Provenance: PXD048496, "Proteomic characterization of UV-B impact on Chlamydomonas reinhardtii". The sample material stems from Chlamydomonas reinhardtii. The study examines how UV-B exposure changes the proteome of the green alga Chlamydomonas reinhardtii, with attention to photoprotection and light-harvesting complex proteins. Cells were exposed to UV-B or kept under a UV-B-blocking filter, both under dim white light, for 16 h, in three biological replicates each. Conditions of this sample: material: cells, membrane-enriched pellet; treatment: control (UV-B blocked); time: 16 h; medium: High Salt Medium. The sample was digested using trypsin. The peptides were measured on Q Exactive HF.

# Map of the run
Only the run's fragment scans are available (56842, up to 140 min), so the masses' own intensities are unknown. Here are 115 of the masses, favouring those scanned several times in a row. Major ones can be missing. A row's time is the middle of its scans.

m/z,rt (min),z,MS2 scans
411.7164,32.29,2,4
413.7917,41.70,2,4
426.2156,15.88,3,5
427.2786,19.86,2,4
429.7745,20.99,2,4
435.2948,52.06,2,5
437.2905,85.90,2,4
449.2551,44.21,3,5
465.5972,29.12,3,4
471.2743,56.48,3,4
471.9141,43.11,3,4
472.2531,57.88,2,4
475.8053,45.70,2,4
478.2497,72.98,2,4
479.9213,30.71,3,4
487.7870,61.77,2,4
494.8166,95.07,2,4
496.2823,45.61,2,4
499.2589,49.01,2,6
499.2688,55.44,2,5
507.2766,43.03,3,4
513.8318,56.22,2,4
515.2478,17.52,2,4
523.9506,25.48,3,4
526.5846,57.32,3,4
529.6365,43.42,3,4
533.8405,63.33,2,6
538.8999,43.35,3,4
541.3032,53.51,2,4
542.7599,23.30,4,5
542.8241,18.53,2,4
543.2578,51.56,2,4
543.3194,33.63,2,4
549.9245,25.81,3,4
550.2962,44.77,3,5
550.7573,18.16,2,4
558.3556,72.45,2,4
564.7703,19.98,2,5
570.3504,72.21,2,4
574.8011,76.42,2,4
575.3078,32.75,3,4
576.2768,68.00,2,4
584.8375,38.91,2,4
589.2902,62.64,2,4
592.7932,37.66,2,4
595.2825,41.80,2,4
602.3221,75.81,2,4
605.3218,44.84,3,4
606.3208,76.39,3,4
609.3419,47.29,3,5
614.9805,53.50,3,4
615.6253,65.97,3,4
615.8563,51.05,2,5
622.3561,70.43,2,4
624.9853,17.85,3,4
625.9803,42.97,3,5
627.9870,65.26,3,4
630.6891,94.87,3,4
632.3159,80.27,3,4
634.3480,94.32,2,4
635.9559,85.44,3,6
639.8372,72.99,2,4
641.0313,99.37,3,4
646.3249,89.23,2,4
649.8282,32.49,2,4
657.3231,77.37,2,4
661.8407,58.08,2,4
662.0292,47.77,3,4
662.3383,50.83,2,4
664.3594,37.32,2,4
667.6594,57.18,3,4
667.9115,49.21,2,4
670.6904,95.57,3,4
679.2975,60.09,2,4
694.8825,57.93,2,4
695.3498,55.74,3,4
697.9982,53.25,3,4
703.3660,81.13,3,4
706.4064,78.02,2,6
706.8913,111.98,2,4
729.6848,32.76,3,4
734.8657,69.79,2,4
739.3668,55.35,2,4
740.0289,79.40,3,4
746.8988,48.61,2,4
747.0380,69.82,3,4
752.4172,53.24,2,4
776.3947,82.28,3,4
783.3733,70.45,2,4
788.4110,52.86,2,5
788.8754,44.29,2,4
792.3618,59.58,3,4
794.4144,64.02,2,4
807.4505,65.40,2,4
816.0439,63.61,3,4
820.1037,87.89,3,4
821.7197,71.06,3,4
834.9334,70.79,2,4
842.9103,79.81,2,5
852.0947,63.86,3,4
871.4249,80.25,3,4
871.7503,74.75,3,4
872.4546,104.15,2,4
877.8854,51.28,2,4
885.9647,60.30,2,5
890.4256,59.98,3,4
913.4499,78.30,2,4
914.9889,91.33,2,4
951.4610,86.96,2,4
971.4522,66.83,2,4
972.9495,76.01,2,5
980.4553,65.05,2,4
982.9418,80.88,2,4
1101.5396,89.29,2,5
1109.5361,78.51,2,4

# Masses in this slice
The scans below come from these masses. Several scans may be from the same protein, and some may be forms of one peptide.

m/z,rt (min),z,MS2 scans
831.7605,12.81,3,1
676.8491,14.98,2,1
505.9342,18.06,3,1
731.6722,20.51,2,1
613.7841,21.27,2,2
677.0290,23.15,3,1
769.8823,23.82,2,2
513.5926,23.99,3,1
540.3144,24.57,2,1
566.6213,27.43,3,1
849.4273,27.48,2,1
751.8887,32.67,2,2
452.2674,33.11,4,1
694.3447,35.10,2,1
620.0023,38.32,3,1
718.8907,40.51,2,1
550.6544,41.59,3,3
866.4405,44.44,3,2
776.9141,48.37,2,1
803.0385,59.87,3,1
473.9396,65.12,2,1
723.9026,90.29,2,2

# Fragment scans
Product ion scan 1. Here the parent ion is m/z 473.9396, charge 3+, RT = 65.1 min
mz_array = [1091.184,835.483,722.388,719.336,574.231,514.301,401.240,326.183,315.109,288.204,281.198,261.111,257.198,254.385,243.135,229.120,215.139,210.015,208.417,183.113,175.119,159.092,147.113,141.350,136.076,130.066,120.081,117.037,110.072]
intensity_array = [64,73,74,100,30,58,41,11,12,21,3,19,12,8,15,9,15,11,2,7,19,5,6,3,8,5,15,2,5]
Sequence: DLELLLAHPELR with an M+1 precursor 0.99
Source protein: Uncharacterized protein (CHLRE_08g365450v5, A0A2K3DGW6)
Peak annotations: y1 = 175.12, y2 = 288.20, y4 = 514.30, y5++ = 326.18, y6 = 722.39, y7 = 835.48, b2 = 229.12, int. LE-CO = 215.14, int. LE = 243.14, imm(H) = 110.07

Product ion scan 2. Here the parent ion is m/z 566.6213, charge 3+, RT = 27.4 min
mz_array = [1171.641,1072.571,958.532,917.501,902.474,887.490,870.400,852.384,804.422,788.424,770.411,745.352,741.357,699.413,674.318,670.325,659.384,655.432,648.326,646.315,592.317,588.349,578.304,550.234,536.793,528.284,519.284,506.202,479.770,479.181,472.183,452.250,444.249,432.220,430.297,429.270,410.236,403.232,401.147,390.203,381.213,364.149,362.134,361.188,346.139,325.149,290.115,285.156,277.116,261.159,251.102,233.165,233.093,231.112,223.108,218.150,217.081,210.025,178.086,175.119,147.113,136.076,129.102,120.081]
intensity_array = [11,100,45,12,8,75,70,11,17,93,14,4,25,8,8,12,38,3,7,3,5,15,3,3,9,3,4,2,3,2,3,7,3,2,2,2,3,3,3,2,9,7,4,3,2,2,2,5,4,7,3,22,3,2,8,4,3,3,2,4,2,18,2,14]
Sequence: YSEFVNAVEAGKVER 0.99
Source protein: AAA+ ATPase domain-containing protein (CHLRE_12g485800v5, A8IL08)
Peak annotations: y1 = 175.12, y3 = 403.23, y5 = 588.35, y6 = 659.38, y7 = 788.42, y8 = 887.49, y8++ = 444.25, y9 = 958.53, y9++ = 479.77, y10 = 1072.57, y10++ = 536.79, y11 = 1171.64, b2 = 251.10, b12++ = 648.33, y7-H2O = 770.41, y10-NH3++ = 528.28, b2-H2O = 233.09, b3-H2O = 362.13, a2 = 223.11, int. SE = 217.08, int. EF = 277.12, int. VNA = 285.16, int. SEF-H2O = 346.14, int. FVN = 361.19, int. SEF = 364.15, imm(F) = 120.08, imm(Y) = 136.08
Probably co-isolated: FLEASMAYAK (2+, m/z 565.78): y1 = 147.11, y2 = 218.15, b2 = 261.16, y3 = 381.21, b3 = 390.20, y4 = 452.25, y6 = 670.33, y7 = 741.36, y8 = 870.40

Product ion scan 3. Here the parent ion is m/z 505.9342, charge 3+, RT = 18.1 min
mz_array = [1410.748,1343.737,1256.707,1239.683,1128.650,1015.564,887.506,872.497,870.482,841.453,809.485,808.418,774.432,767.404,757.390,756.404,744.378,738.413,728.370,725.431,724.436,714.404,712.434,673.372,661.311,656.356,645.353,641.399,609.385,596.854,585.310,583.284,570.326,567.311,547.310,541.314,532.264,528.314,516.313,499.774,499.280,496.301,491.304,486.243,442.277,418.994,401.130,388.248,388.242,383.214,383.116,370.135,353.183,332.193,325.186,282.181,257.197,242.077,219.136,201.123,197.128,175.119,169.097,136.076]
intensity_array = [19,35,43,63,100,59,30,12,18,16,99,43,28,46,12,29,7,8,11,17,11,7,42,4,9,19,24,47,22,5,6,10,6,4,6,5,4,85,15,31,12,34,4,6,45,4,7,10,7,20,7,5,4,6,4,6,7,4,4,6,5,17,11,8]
Sequence: DGSQLQLTAVDGRR 0.99
Source protein: AAA+ ATPase domain-containing protein (CHLRE_12g485800v5, A8IL08)
Peak annotations: y1 = 175.12, y3 = 388.24, y6 = 673.37, y8 = 887.51, y9 = 1015.56, y10 = 1128.65, y11 = 1256.71, y12 = 1343.74, y4-NH3 = 486.24, y5-NH3 = 585.31, y7-NH3 = 757.39, y8-NH3 = 870.48, y9-H2O++ = 499.28, y9-NH3++ = 499.77, y11-NH3 = 1239.68, b3-H2O = 242.08, b4-H2O = 370.14
Probably co-isolated: VTPALPVAGGK (2+, m/z 505.31): b2 = 201.12, y4 = 332.19, y6 = 528.31, y7 = 641.40, y8 = 712.43, y9 = 809.49

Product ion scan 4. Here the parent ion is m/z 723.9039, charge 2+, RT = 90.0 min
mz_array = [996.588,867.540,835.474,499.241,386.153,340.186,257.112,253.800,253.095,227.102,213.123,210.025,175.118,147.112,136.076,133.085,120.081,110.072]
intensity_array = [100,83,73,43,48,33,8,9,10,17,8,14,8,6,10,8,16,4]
Sequence: [+27.9949]-DLELLLAHPELR 0.35
Source protein: Uncharacterized protein (CHLRE_08g365450v5, A0A2K3DGW6), if the peptide is right
Peak annotations: y1 = 175.12, y7 = 835.47, b2 = 257.11, b3 = 386.15, b4 = 499.24, int. PEL = 340.19, imm(H) = 110.07

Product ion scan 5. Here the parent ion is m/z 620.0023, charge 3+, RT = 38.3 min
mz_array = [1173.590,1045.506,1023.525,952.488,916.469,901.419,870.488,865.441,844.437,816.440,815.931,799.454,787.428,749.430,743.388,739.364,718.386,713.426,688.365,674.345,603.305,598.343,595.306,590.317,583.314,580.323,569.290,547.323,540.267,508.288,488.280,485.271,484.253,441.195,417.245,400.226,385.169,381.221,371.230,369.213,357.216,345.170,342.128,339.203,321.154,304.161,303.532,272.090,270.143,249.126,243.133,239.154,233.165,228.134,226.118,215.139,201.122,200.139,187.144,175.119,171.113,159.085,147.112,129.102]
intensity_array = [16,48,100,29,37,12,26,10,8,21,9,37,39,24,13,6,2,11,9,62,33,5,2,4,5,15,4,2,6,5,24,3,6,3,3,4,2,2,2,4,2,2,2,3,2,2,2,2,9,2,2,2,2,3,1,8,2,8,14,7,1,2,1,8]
Sequence: NLKEISKEEIADALER 0.99
Source protein: AAA+ ATPase domain-containing protein (CHLRE_12g485800v5, A8IL08)
Peak annotations: y1 = 175.12, y2 = 304.16, y3 = 417.25, y4 = 488.28, y5 = 603.31, y6 = 674.35, y7 = 787.43, y8 = 916.47, y9 = 1045.51, y10 = 1173.59, y14++ = 815.93, b2 = 228.13, b4 = 485.27, b3-NH3 = 339.20, a2 = 200.14, int. IS = 201.12, int. EI-CO = 215.14, int. EI = 243.13, int. LKE = 371.23

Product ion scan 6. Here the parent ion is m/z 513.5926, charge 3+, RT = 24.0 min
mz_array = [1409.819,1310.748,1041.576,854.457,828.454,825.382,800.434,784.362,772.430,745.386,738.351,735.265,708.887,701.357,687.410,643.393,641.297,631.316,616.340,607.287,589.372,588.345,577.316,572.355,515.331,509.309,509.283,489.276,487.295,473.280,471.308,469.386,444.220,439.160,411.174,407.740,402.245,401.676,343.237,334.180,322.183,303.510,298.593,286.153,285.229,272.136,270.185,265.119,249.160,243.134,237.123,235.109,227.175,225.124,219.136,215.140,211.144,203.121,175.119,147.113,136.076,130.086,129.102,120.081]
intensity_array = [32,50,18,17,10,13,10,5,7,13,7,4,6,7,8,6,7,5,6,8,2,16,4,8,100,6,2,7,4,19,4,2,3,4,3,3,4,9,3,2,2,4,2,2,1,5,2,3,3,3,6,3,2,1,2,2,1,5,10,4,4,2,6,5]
Sequence: TYLENQM[+15.9949]AVALGGR 0.90
Source protein: AAA+ ATPase domain-containing protein (CHLRE_12g485800v5, A8IL08)
Peak annotations: y1 = 175.12, y4 = 402.25, y5 = 473.28, y6 = 572.36, y7 = 643.39, b2 = 265.12, y3-NH3 = 272.14, a2 = 237.12, imm(Y) = 136.08
Probably co-isolated: MVLRPQEVVSVQR (3+, m/z 514.29): y4 = 489.28, y5 = 588.35, b7 = 854.46, y9 = 1041.58, y11 = 1310.75, y12 = 1409.82

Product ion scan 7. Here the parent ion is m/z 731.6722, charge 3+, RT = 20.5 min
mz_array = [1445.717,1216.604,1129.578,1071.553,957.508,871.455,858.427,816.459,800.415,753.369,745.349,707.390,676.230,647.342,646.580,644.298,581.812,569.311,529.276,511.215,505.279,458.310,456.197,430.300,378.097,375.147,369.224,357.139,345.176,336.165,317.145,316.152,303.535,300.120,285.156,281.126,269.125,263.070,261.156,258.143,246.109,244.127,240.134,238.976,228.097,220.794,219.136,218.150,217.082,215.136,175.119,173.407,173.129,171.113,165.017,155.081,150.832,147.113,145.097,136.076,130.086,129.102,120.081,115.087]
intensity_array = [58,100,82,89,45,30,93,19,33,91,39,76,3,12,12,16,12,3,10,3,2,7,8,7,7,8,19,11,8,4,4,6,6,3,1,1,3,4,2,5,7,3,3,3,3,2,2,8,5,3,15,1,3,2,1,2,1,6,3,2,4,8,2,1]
Sequence: TGSEVTVDM[+15.9949]DANVLTDHSTGK 0.90
Source protein: 3-isopropylmalate dehydratase (LEU1Sp, A8HYG8)
Peak annotations: y1 = 147.11, y5 = 529.28, y6 = 644.30, y7 = 745.35, y8 = 858.43, y9 = 957.51, y10 = 1071.55, b3 = 246.11, b4 = 375.15, y1-H2O = 129.10, y1-NH3 = 130.09, b3-H2O = 228.10, b4-H2O = 357.14, int. ANV = 285.16, int. SEV = 316.15, int. DM[+15.9949]D = 378.10

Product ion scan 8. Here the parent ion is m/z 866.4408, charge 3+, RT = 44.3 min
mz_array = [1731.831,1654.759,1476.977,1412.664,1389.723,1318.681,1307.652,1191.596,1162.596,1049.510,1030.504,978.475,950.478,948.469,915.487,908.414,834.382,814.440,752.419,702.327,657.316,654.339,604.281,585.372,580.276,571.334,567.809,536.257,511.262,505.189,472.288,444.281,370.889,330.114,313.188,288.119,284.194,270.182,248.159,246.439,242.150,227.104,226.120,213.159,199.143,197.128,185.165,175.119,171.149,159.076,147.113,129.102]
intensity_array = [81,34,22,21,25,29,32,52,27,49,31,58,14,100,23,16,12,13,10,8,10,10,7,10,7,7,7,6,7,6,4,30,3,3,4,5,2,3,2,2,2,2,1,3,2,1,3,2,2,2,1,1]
Sequence: LVAYHEAGHALVGALM[+15.9949]PEYDPVTK 0.90
Source protein: AAA+ ATPase domain-containing protein (CHLRE_12g485800v5, A8IL08)
Peak annotations: y1 = 147.11, y2 = 248.16, y4 = 444.28, y8 = 948.47, b2 = 213.16, b3 = 284.19, b9 = 978.48, b10 = 1049.51, b11 = 1162.60, b13 = 1318.68, b14 = 1389.72, y1-H2O = 129.10, y7-NH3 = 834.38, a2 = 185.17, a9 = 950.48, int. PV = 197.13, int. PE = 227.10, int. GAL = 242.15, int. LVG = 270.18, int. PEYD = 505.19

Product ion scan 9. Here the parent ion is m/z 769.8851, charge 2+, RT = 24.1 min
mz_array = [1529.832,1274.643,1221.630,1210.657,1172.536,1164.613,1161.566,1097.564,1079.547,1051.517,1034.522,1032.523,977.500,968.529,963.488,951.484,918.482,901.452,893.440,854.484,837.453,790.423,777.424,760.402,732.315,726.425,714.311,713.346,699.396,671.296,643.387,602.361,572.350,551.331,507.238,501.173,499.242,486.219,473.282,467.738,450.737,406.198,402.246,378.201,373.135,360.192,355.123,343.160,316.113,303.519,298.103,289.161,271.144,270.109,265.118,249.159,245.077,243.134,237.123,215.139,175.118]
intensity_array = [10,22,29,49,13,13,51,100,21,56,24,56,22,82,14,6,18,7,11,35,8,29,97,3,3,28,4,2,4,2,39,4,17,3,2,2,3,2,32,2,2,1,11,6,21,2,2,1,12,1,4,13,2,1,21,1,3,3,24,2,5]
The same neutral mass as scan 6, at another charge and at about the same time. The peaks in common include that scan's b2, y1, y4, y5, y6 and y7.
Sequence: TYLENQM[+15.9949]AVALGGR 0.99
Source protein: AAA+ ATPase domain-containing protein (CHLRE_12g485800v5, A8IL08)
Peak annotations: y1 = 175.12, y3 = 289.16, y4 = 402.25, y5 = 473.28, y6 = 572.35, y7 = 643.39, y8 = 790.42, y9 = 918.48, y10 = 1032.52, y11 = 1161.57, y12 = 1274.64, b2 = 265.12, b3 = 378.20, y8-CH4SO = 726.43, y9-CH4SO = 854.48, y9-NH3 = 901.45, y10-CH4SO = 968.53, y11-CH4SO = 1097.56, y12-CH4SO = 1210.66, b3-H2O = 360.19, b6-NH3 = 732.32, a2 = 237.12, int. YLE = 406.20

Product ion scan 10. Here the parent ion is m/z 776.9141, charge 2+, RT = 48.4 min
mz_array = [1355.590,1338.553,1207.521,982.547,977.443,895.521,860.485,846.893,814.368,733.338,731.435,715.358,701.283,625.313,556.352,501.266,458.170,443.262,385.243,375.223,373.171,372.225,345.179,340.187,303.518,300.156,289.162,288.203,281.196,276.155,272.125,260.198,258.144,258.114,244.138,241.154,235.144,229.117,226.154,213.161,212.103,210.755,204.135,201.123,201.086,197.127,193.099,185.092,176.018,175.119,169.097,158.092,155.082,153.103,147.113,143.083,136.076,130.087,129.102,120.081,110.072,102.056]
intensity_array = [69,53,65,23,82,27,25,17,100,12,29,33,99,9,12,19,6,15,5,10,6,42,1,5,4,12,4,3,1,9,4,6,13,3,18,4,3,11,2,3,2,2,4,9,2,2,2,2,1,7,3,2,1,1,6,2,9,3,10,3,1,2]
Sequence: DLAAEASPLELAPAGK 0.99
Source protein: Uncharacterized protein (CHLRE_08g365450v5, A0A2K3DGW6)
Peak annotations: y1 = 147.11, y2 = 204.14, y4 = 372.23, y5 = 443.26, y6 = 556.35, y9 = 895.52, y10 = 982.55, b2 = 229.12, b3 = 300.16, y1-H2O = 129.10, y1-NH3 = 130.09, y3-NH3 = 258.14, a2 = 201.12, imm(E) = 102.06

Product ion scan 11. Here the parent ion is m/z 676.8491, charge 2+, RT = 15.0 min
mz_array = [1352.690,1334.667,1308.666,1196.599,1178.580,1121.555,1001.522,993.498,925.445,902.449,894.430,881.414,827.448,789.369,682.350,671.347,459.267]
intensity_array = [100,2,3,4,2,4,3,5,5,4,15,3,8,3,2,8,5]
Sequence: [-17.0265]-QVTVDRPDVQGR 0.99
Source protein: AAA+ ATPase domain-containing protein (CHLRE_12g485800v5, A8IL08)
Peak annotations: y4 = 459.27, y6 = 671.35, y7 = 827.45, b6 = 682.35, b8 = 894.43, b9 = 993.50, b10 = 1121.56, b11 = 1178.58, y8-NH3 = 925.45, prec = 1352.69

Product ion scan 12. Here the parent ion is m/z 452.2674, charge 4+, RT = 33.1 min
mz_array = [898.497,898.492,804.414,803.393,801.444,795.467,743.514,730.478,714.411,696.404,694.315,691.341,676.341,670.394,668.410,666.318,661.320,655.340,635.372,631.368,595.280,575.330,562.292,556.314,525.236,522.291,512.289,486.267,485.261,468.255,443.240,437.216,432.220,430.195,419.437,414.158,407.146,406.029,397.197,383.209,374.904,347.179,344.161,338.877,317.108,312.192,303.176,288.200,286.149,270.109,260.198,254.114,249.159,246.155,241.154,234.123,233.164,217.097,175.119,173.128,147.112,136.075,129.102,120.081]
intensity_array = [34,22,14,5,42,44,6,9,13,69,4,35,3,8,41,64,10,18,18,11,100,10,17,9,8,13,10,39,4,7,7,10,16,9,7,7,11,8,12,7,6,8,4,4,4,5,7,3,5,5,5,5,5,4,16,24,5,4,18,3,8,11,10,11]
Sequence: RLESPIVLPSGGDLKPK 0.99
Source protein: Uncharacterized protein (CHLRE_13g576760v5, A0A2K3D023)
Peak annotations: y1 = 147.11, y7 = 714.41, y8 = 801.44, y9 = 898.50, b4 = 486.27, b6 = 696.40, b7 = 795.47, b11++ = 575.33, y1-H2O = 129.10, b4-H2O = 468.26, a6 = 668.41, int. SGGD = 317.11, int. PSGGD = 414.16

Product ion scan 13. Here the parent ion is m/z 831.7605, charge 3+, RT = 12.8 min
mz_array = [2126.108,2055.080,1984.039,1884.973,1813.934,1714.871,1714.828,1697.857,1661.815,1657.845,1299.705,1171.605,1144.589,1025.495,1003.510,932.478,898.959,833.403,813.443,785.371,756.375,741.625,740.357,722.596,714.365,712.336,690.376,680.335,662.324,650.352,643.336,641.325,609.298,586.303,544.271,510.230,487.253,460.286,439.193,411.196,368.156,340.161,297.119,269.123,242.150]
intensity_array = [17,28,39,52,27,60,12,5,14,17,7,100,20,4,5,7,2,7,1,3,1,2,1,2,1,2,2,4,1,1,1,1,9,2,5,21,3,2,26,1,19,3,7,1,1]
Sequence: [-17.0265]-QGAGAAAVAVGPSSSKPAAGGQTEAGGKK 0.99
Source protein: SAM-dependent MTase RsmB/NOP-type domain-containing protein (CHLRE_06g273413v5, A0A2K3DNJ8)
Peak annotations: y5 = 460.29, y7 = 690.38, y10 = 932.48, y11 = 1003.51, y13 = 1171.61, y13++ = 586.30, y14 = 1299.71, y14++ = 650.35, y18 = 1657.85, y19 = 1714.87, y20 = 1813.93, y21 = 1884.97, y22 = 1984.04, y23 = 2055.08, y24 = 2126.11, b4 = 297.12, b5 = 368.16, b6 = 439.19, b7 = 510.23, b8 = 609.30, b9 = 680.34, y20-NH3++ = 898.96, b9-H2O = 662.32, a4 = 269.12, a5 = 340.16, a6 = 411.20, int. AAV = 242.15, int. PSSSK = 487.25

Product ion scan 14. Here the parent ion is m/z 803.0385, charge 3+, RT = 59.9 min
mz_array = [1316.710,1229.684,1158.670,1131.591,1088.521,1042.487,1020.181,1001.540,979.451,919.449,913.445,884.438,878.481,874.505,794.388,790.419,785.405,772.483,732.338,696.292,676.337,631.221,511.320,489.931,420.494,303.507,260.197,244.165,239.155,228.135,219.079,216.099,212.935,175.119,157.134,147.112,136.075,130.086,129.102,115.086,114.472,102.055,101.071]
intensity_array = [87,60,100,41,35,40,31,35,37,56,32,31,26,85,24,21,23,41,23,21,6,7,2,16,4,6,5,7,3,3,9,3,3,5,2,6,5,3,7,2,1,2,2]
Sequence: KVEELDQAEAEDMEAEMAQLK 0.90
Source protein: SAM-dependent MTase RsmB/NOP-type domain-containing protein (CHLRE_06g273413v5, A0A2K3DNJ8)
Peak annotations: y1 = 147.11, y2 = 260.20, y7 = 790.42, y8 = 919.45, b8 = 913.45, b9 = 1042.49, y1-H2O = 129.10, y1-NH3 = 130.09, imm(Q) = 101.07, imm(E) = 102.06

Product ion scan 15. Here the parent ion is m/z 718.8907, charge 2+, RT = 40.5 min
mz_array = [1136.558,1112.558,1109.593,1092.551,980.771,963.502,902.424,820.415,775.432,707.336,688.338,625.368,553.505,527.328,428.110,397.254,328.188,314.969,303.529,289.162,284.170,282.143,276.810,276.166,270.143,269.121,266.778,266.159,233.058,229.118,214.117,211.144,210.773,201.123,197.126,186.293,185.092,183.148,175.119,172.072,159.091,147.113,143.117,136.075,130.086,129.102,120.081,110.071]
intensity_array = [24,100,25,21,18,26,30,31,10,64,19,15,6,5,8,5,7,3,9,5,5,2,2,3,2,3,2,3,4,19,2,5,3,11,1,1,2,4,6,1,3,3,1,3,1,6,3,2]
Sequence: DLVEQNIDILHK 0.99
Source protein: AAA+ ATPase domain-containing protein (CHLRE_12g485800v5, A8IL08)
Peak annotations: y1 = 147.11, y2 = 284.17, y3 = 397.25, y5 = 625.37, y9 = 1109.59, b2 = 229.12, b3 = 328.19, y1-H2O = 129.10, y1-NH3 = 130.09, y2-H2O = 266.16, a2 = 201.12, imm(H) = 110.07

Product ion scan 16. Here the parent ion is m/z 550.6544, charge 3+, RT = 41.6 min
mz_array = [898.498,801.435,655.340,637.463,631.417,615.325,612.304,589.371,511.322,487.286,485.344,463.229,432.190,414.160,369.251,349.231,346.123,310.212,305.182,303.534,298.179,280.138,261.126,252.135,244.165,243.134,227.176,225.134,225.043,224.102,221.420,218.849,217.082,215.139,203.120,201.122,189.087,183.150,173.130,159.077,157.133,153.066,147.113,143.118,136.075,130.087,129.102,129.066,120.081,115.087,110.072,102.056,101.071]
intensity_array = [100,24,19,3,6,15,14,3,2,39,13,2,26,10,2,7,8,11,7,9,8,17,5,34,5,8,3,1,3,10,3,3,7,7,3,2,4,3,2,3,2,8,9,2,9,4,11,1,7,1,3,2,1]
Sequence: LESPIVLPSGGDLKPK 0.90
Source protein: Uncharacterized protein (CHLRE_13g576760v5, A0A2K3D023)
Peak annotations: y1 = 147.11, y2 = 244.17, y4 = 485.34, y9 = 898.50, b2 = 243.13, y1-H2O = 129.10, y1-NH3 = 130.09, a2 = 215.14, int. SPI = 298.18, int. PIV = 310.21, int. PSGGD = 414.16, imm(E) = 102.06

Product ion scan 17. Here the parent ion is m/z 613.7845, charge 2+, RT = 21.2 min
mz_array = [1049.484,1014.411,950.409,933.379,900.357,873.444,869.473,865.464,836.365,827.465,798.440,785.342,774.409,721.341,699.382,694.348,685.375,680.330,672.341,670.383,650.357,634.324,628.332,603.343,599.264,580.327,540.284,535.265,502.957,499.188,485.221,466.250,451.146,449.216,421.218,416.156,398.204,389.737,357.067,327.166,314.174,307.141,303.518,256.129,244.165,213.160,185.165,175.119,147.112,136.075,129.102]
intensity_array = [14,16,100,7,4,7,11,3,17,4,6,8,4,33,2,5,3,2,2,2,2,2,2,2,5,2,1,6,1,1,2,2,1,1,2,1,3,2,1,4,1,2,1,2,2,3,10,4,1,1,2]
Sequence: LVNDWNYM[+15.9949]R 0.99
Source protein: V-type proton ATPase subunit (CHLRE_03g176250v5, A8IDY0)
Peak annotations: y1 = 175.12, y3 = 485.22, y4 = 599.26, y5 = 785.34, y6 = 900.36, y7 = 1014.41, b2 = 213.16, y3-CH4SO = 421.22, y4-CH4SO = 535.27, y5-CH4SO = 721.34, y7-CH4SO = 950.41, y7-NH3++ = 499.19, y8-CH4SO = 1049.48, a2 = 185.17, imm(Y) = 136.08

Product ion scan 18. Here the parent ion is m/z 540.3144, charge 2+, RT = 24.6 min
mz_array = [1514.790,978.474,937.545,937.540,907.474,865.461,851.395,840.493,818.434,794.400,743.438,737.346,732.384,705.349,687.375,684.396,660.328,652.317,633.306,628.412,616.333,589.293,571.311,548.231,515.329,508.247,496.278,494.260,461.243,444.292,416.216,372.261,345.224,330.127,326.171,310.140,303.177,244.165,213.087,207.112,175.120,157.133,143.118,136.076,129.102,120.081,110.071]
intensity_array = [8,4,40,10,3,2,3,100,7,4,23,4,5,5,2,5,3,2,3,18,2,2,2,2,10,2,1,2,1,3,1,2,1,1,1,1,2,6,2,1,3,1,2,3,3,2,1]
Sequence: AAPPDLAVVAR 0.99
Source protein: SAM-dependent MTase RsmB/NOP-type domain-containing protein (CHLRE_06g273413v5, A0A2K3DNJ8)
Peak annotations: y1 = 175.12, y3 = 345.22, y4 = 444.29, y5 = 515.33, y6 = 628.41, y7 = 743.44, y8 = 840.49, y9 = 937.55, y10-NH3++ = 496.28, int. PD = 213.09, int. PPD = 310.14, int. PDL = 326.17, int. PPDLA = 494.26

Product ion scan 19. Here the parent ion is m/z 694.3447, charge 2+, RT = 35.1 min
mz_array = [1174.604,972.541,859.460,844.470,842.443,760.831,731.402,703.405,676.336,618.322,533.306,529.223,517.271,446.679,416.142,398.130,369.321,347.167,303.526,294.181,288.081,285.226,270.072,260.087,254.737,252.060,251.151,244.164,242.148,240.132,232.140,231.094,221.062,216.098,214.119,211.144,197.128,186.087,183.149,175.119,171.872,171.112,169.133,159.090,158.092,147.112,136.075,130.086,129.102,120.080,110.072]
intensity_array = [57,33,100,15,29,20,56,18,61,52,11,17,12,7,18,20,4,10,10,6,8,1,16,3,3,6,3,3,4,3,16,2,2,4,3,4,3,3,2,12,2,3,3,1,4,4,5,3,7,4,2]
Sequence: [+27.9949]-DGSQLQLTAVDGR 0.85
Source protein: AAA+ ATPase domain-containing protein (CHLRE_12g485800v5, A8IL08)
Peak annotations: y1 = 175.12, y2 = 232.14, y3 = 347.17, y5 = 517.27, y6 = 618.32, y7 = 731.40, y8 = 859.46, y9 = 972.54, b3 = 288.08, b4 = 416.14, b5 = 529.22, y1-NH3 = 158.09, b3-H2O = 270.07, b4-H2O = 398.13, a3 = 260.09, int. AV = 171.11, int. SQ = 216.10, int. QL = 242.15

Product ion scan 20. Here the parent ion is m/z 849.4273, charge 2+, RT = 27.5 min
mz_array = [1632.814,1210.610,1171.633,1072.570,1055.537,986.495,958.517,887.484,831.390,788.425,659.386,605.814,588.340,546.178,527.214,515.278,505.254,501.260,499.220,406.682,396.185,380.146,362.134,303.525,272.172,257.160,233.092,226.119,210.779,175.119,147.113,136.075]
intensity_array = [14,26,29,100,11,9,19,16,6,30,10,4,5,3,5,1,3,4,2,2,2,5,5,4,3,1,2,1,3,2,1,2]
The same neutral mass as scan 2, at another charge and at about the same time. The peaks in common include that scan's y1, y5, y6, y7, y8, y9, y10 and y11.
Sequence: YSEFVNAVEAGKVER 0.99
Source protein: AAA+ ATPase domain-containing protein (CHLRE_12g485800v5, A8IL08)
Peak annotations: y1 = 175.12, y5 = 588.34, y6 = 659.39, y7 = 788.43, y8 = 887.48, y9 = 958.52, y10 = 1072.57, y11 = 1171.63, b3 = 380.15, b4 = 527.21, y10-NH3 = 1055.54, b2-H2O = 233.09, b3-H2O = 362.13, a4 = 499.22, int. AGK = 257.16, imm(Y) = 136.08

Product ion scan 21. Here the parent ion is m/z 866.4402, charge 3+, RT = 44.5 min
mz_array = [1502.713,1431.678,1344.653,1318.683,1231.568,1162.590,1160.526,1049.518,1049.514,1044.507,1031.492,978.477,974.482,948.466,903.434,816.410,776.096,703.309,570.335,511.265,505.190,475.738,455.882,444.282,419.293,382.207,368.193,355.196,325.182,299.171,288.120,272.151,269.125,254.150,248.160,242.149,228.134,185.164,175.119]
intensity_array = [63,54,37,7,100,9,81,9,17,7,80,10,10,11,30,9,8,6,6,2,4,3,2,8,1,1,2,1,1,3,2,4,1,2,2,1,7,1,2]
The same precursor as scan 8 and at about the same time. Shared peaks include that scan's b9, b10, b11, b13, y2, y4 and y8.
Sequence: LVAYHEAGHALVGALM[+15.9949]PEYDPVTK 0.90
Source protein: AAA+ ATPase domain-containing protein (CHLRE_12g485800v5, A8IL08)
Peak annotations: y2 = 248.16, y4 = 444.28, y8 = 948.47, b9 = 978.48, b10 = 1049.52, b11 = 1162.59, b13 = 1318.68, a2 = 185.16, int. VGA = 228.13, int. GAL = 242.15, int. PEYD = 505.19

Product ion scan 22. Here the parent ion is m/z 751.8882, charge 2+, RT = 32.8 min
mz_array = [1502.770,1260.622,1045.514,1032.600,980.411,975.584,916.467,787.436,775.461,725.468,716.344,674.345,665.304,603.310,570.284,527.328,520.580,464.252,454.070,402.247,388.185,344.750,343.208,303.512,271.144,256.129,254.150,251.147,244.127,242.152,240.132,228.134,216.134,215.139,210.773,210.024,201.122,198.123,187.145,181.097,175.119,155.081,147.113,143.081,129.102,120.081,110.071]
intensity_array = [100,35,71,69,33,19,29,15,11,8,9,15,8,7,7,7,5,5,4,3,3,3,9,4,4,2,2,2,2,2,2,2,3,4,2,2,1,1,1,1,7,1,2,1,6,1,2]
Against scan 5, this peptide measures about 355.22 Da lighter. Recurring here: that scan's y1, y5, y6, y7, y8 and y9.
Sequence: EISKEEIADALER 0.99
Source protein: AAA+ ATPase domain-containing protein (CHLRE_12g485800v5, A8IL08)
Peak annotations: y1 = 175.12, y5 = 603.31, y6 = 674.35, y7 = 787.44, y8 = 916.47, y9 = 1045.51, y11 = 1260.62, b6 = 716.34, b5-NH3 = 570.28, a2 = 215.14, prec = 1502.77

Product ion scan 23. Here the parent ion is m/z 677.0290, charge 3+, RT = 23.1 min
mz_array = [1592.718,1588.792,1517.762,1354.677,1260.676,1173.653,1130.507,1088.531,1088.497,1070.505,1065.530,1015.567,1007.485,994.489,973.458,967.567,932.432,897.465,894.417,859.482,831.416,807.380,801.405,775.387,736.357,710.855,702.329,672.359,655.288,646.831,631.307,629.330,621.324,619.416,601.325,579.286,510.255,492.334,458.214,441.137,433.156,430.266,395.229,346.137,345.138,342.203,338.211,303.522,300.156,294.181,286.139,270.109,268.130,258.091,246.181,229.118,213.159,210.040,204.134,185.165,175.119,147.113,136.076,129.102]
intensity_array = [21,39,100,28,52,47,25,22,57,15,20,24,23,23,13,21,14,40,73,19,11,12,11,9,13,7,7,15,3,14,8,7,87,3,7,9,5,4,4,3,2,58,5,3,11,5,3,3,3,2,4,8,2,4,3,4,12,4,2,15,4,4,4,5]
Sequence: VLLDAPC[+57.0215]SGTGVVSKDPSVK 0.99
Source protein: SAM-dependent MTase RsmB/NOP-type domain-containing protein (CHLRE_06g273413v5, A0A2K3DNJ8)
Peak annotations: y1 = 147.11, y2 = 246.18, y4 = 430.27, y8 = 859.48, y10 = 1015.57, y12 = 1173.65, y13 = 1260.68, y14++ = 710.86, y15 = 1517.76, y16 = 1588.79, b2 = 213.16, y1-H2O = 129.10, a2 = 185.17, int. LDA = 300.16, int. LLD = 342.20

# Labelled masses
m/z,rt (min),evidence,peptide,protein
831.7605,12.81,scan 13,[-17.0265]-QGAGAAAVAVGPSSSKPAAGGQTEAGGKK,SAM-dependent MTase RsmB/NOP-type domain-containing protein (A0A2K3DNJ8)
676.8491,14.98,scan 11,[-17.0265]-QVTVDRPDVQGR,AAA+ ATPase domain-containing protein (A8IL08)
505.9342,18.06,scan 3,DGSQLQLTAVDGRR,AAA+ ATPase domain-containing protein (A8IL08)
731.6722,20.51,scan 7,TGSEVTVDM[+15.9949]DANVLTDHSTGK,LEU1Sp
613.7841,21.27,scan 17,LVNDWNYM[+15.9949]R,V-type proton ATPase subunit (A8IDY0)
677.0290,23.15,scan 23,VLLDAPC[+57.0215]SGTGVVSKDPSVK,SAM-dependent MTase RsmB/NOP-type domain-containing protein (A0A2K3DNJ8)
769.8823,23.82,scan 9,TYLENQM[+15.9949]AVALGGR,AAA+ ATPase domain-containing protein (A8IL08)
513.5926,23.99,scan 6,TYLENQM[+15.9949]AVALGGR,AAA+ ATPase domain-containing protein (A8IL08)
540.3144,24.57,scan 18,AAPPDLAVVAR,SAM-dependent MTase RsmB/NOP-type domain-containing protein (A0A2K3DNJ8)
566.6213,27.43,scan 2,YSEFVNAVEAGKVER,AAA+ ATPase domain-containing protein (A8IL08)
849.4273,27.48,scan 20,YSEFVNAVEAGKVER,AAA+ ATPase domain-containing protein (A8IL08)
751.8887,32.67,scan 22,EISKEEIADALER,AAA+ ATPase domain-containing protein (A8IL08)
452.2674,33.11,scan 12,RLESPIVLPSGGDLKPK,Uncharacterized protein (A0A2K3D023)
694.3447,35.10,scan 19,[+27.9949]-DGSQLQLTAVDGR,AAA+ ATPase domain-containing protein (A8IL08)
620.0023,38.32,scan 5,NLKEISKEEIADALER,AAA+ ATPase domain-containing protein (A8IL08)
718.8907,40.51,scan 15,DLVEQNIDILHK,AAA+ ATPase domain-containing protein (A8IL08)
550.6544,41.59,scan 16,LESPIVLPSGGDLKPK,Uncharacterized protein (A0A2K3D023)
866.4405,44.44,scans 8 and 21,LVAYHEAGHALVGALM[+15.9949]PEYDPVTK,AAA+ ATPase domain-containing protein (A8IL08)
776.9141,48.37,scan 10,DLAAEASPLELAPAGK,Uncharacterized protein (A0A2K3DGW6)
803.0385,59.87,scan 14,KVEELDQAEAEDMEAEMAQLK,SAM-dependent MTase RsmB/NOP-type domain-containing protein (A0A2K3DNJ8)
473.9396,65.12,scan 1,DLELLLAHPELR with an M+1 precursor,Uncharacterized protein (A0A2K3DGW6)
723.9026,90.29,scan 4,[+27.9949]-DLELLLAHPELR (only a guess),"Uncharacterized protein (A0A2K3DGW6), if the peptide is right"

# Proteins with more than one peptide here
- Scans 1 and 10: 2 peptides of Uncharacterized protein (CHLRE_08g365450v5, A0A2K3DGW6). These scans cover residues 401-412 and 447-462 of its 462 residues. Scan 4 may belong here too.
- Scans 2, 3, 5, 6, 8, 9, 11, 15, 19, 20, 21 and 22: 9 peptides of AAA+ ATPase domain-containing protein (CHLRE_12g485800v5, A8IL08). These scans cover residues 133-147, 153-166, 424-435, 484-499, 518-541, 571-584 and 673-684 of its 727 residues.
- Scans 12 and 16: 2 peptides of Uncharacterized protein (CHLRE_13g576760v5, A0A2K3D023). These scans cover residues 37-53 of its 372 residues.
- Scans 13, 14, 18 and 23: 4 peptides of SAM-dependent MTase RsmB/NOP-type domain-containing protein (CHLRE_06g273413v5, A0A2K3DNJ8). These scans cover residues 261-271, 489-508, 689-709 and 810-838 of its 900 residues.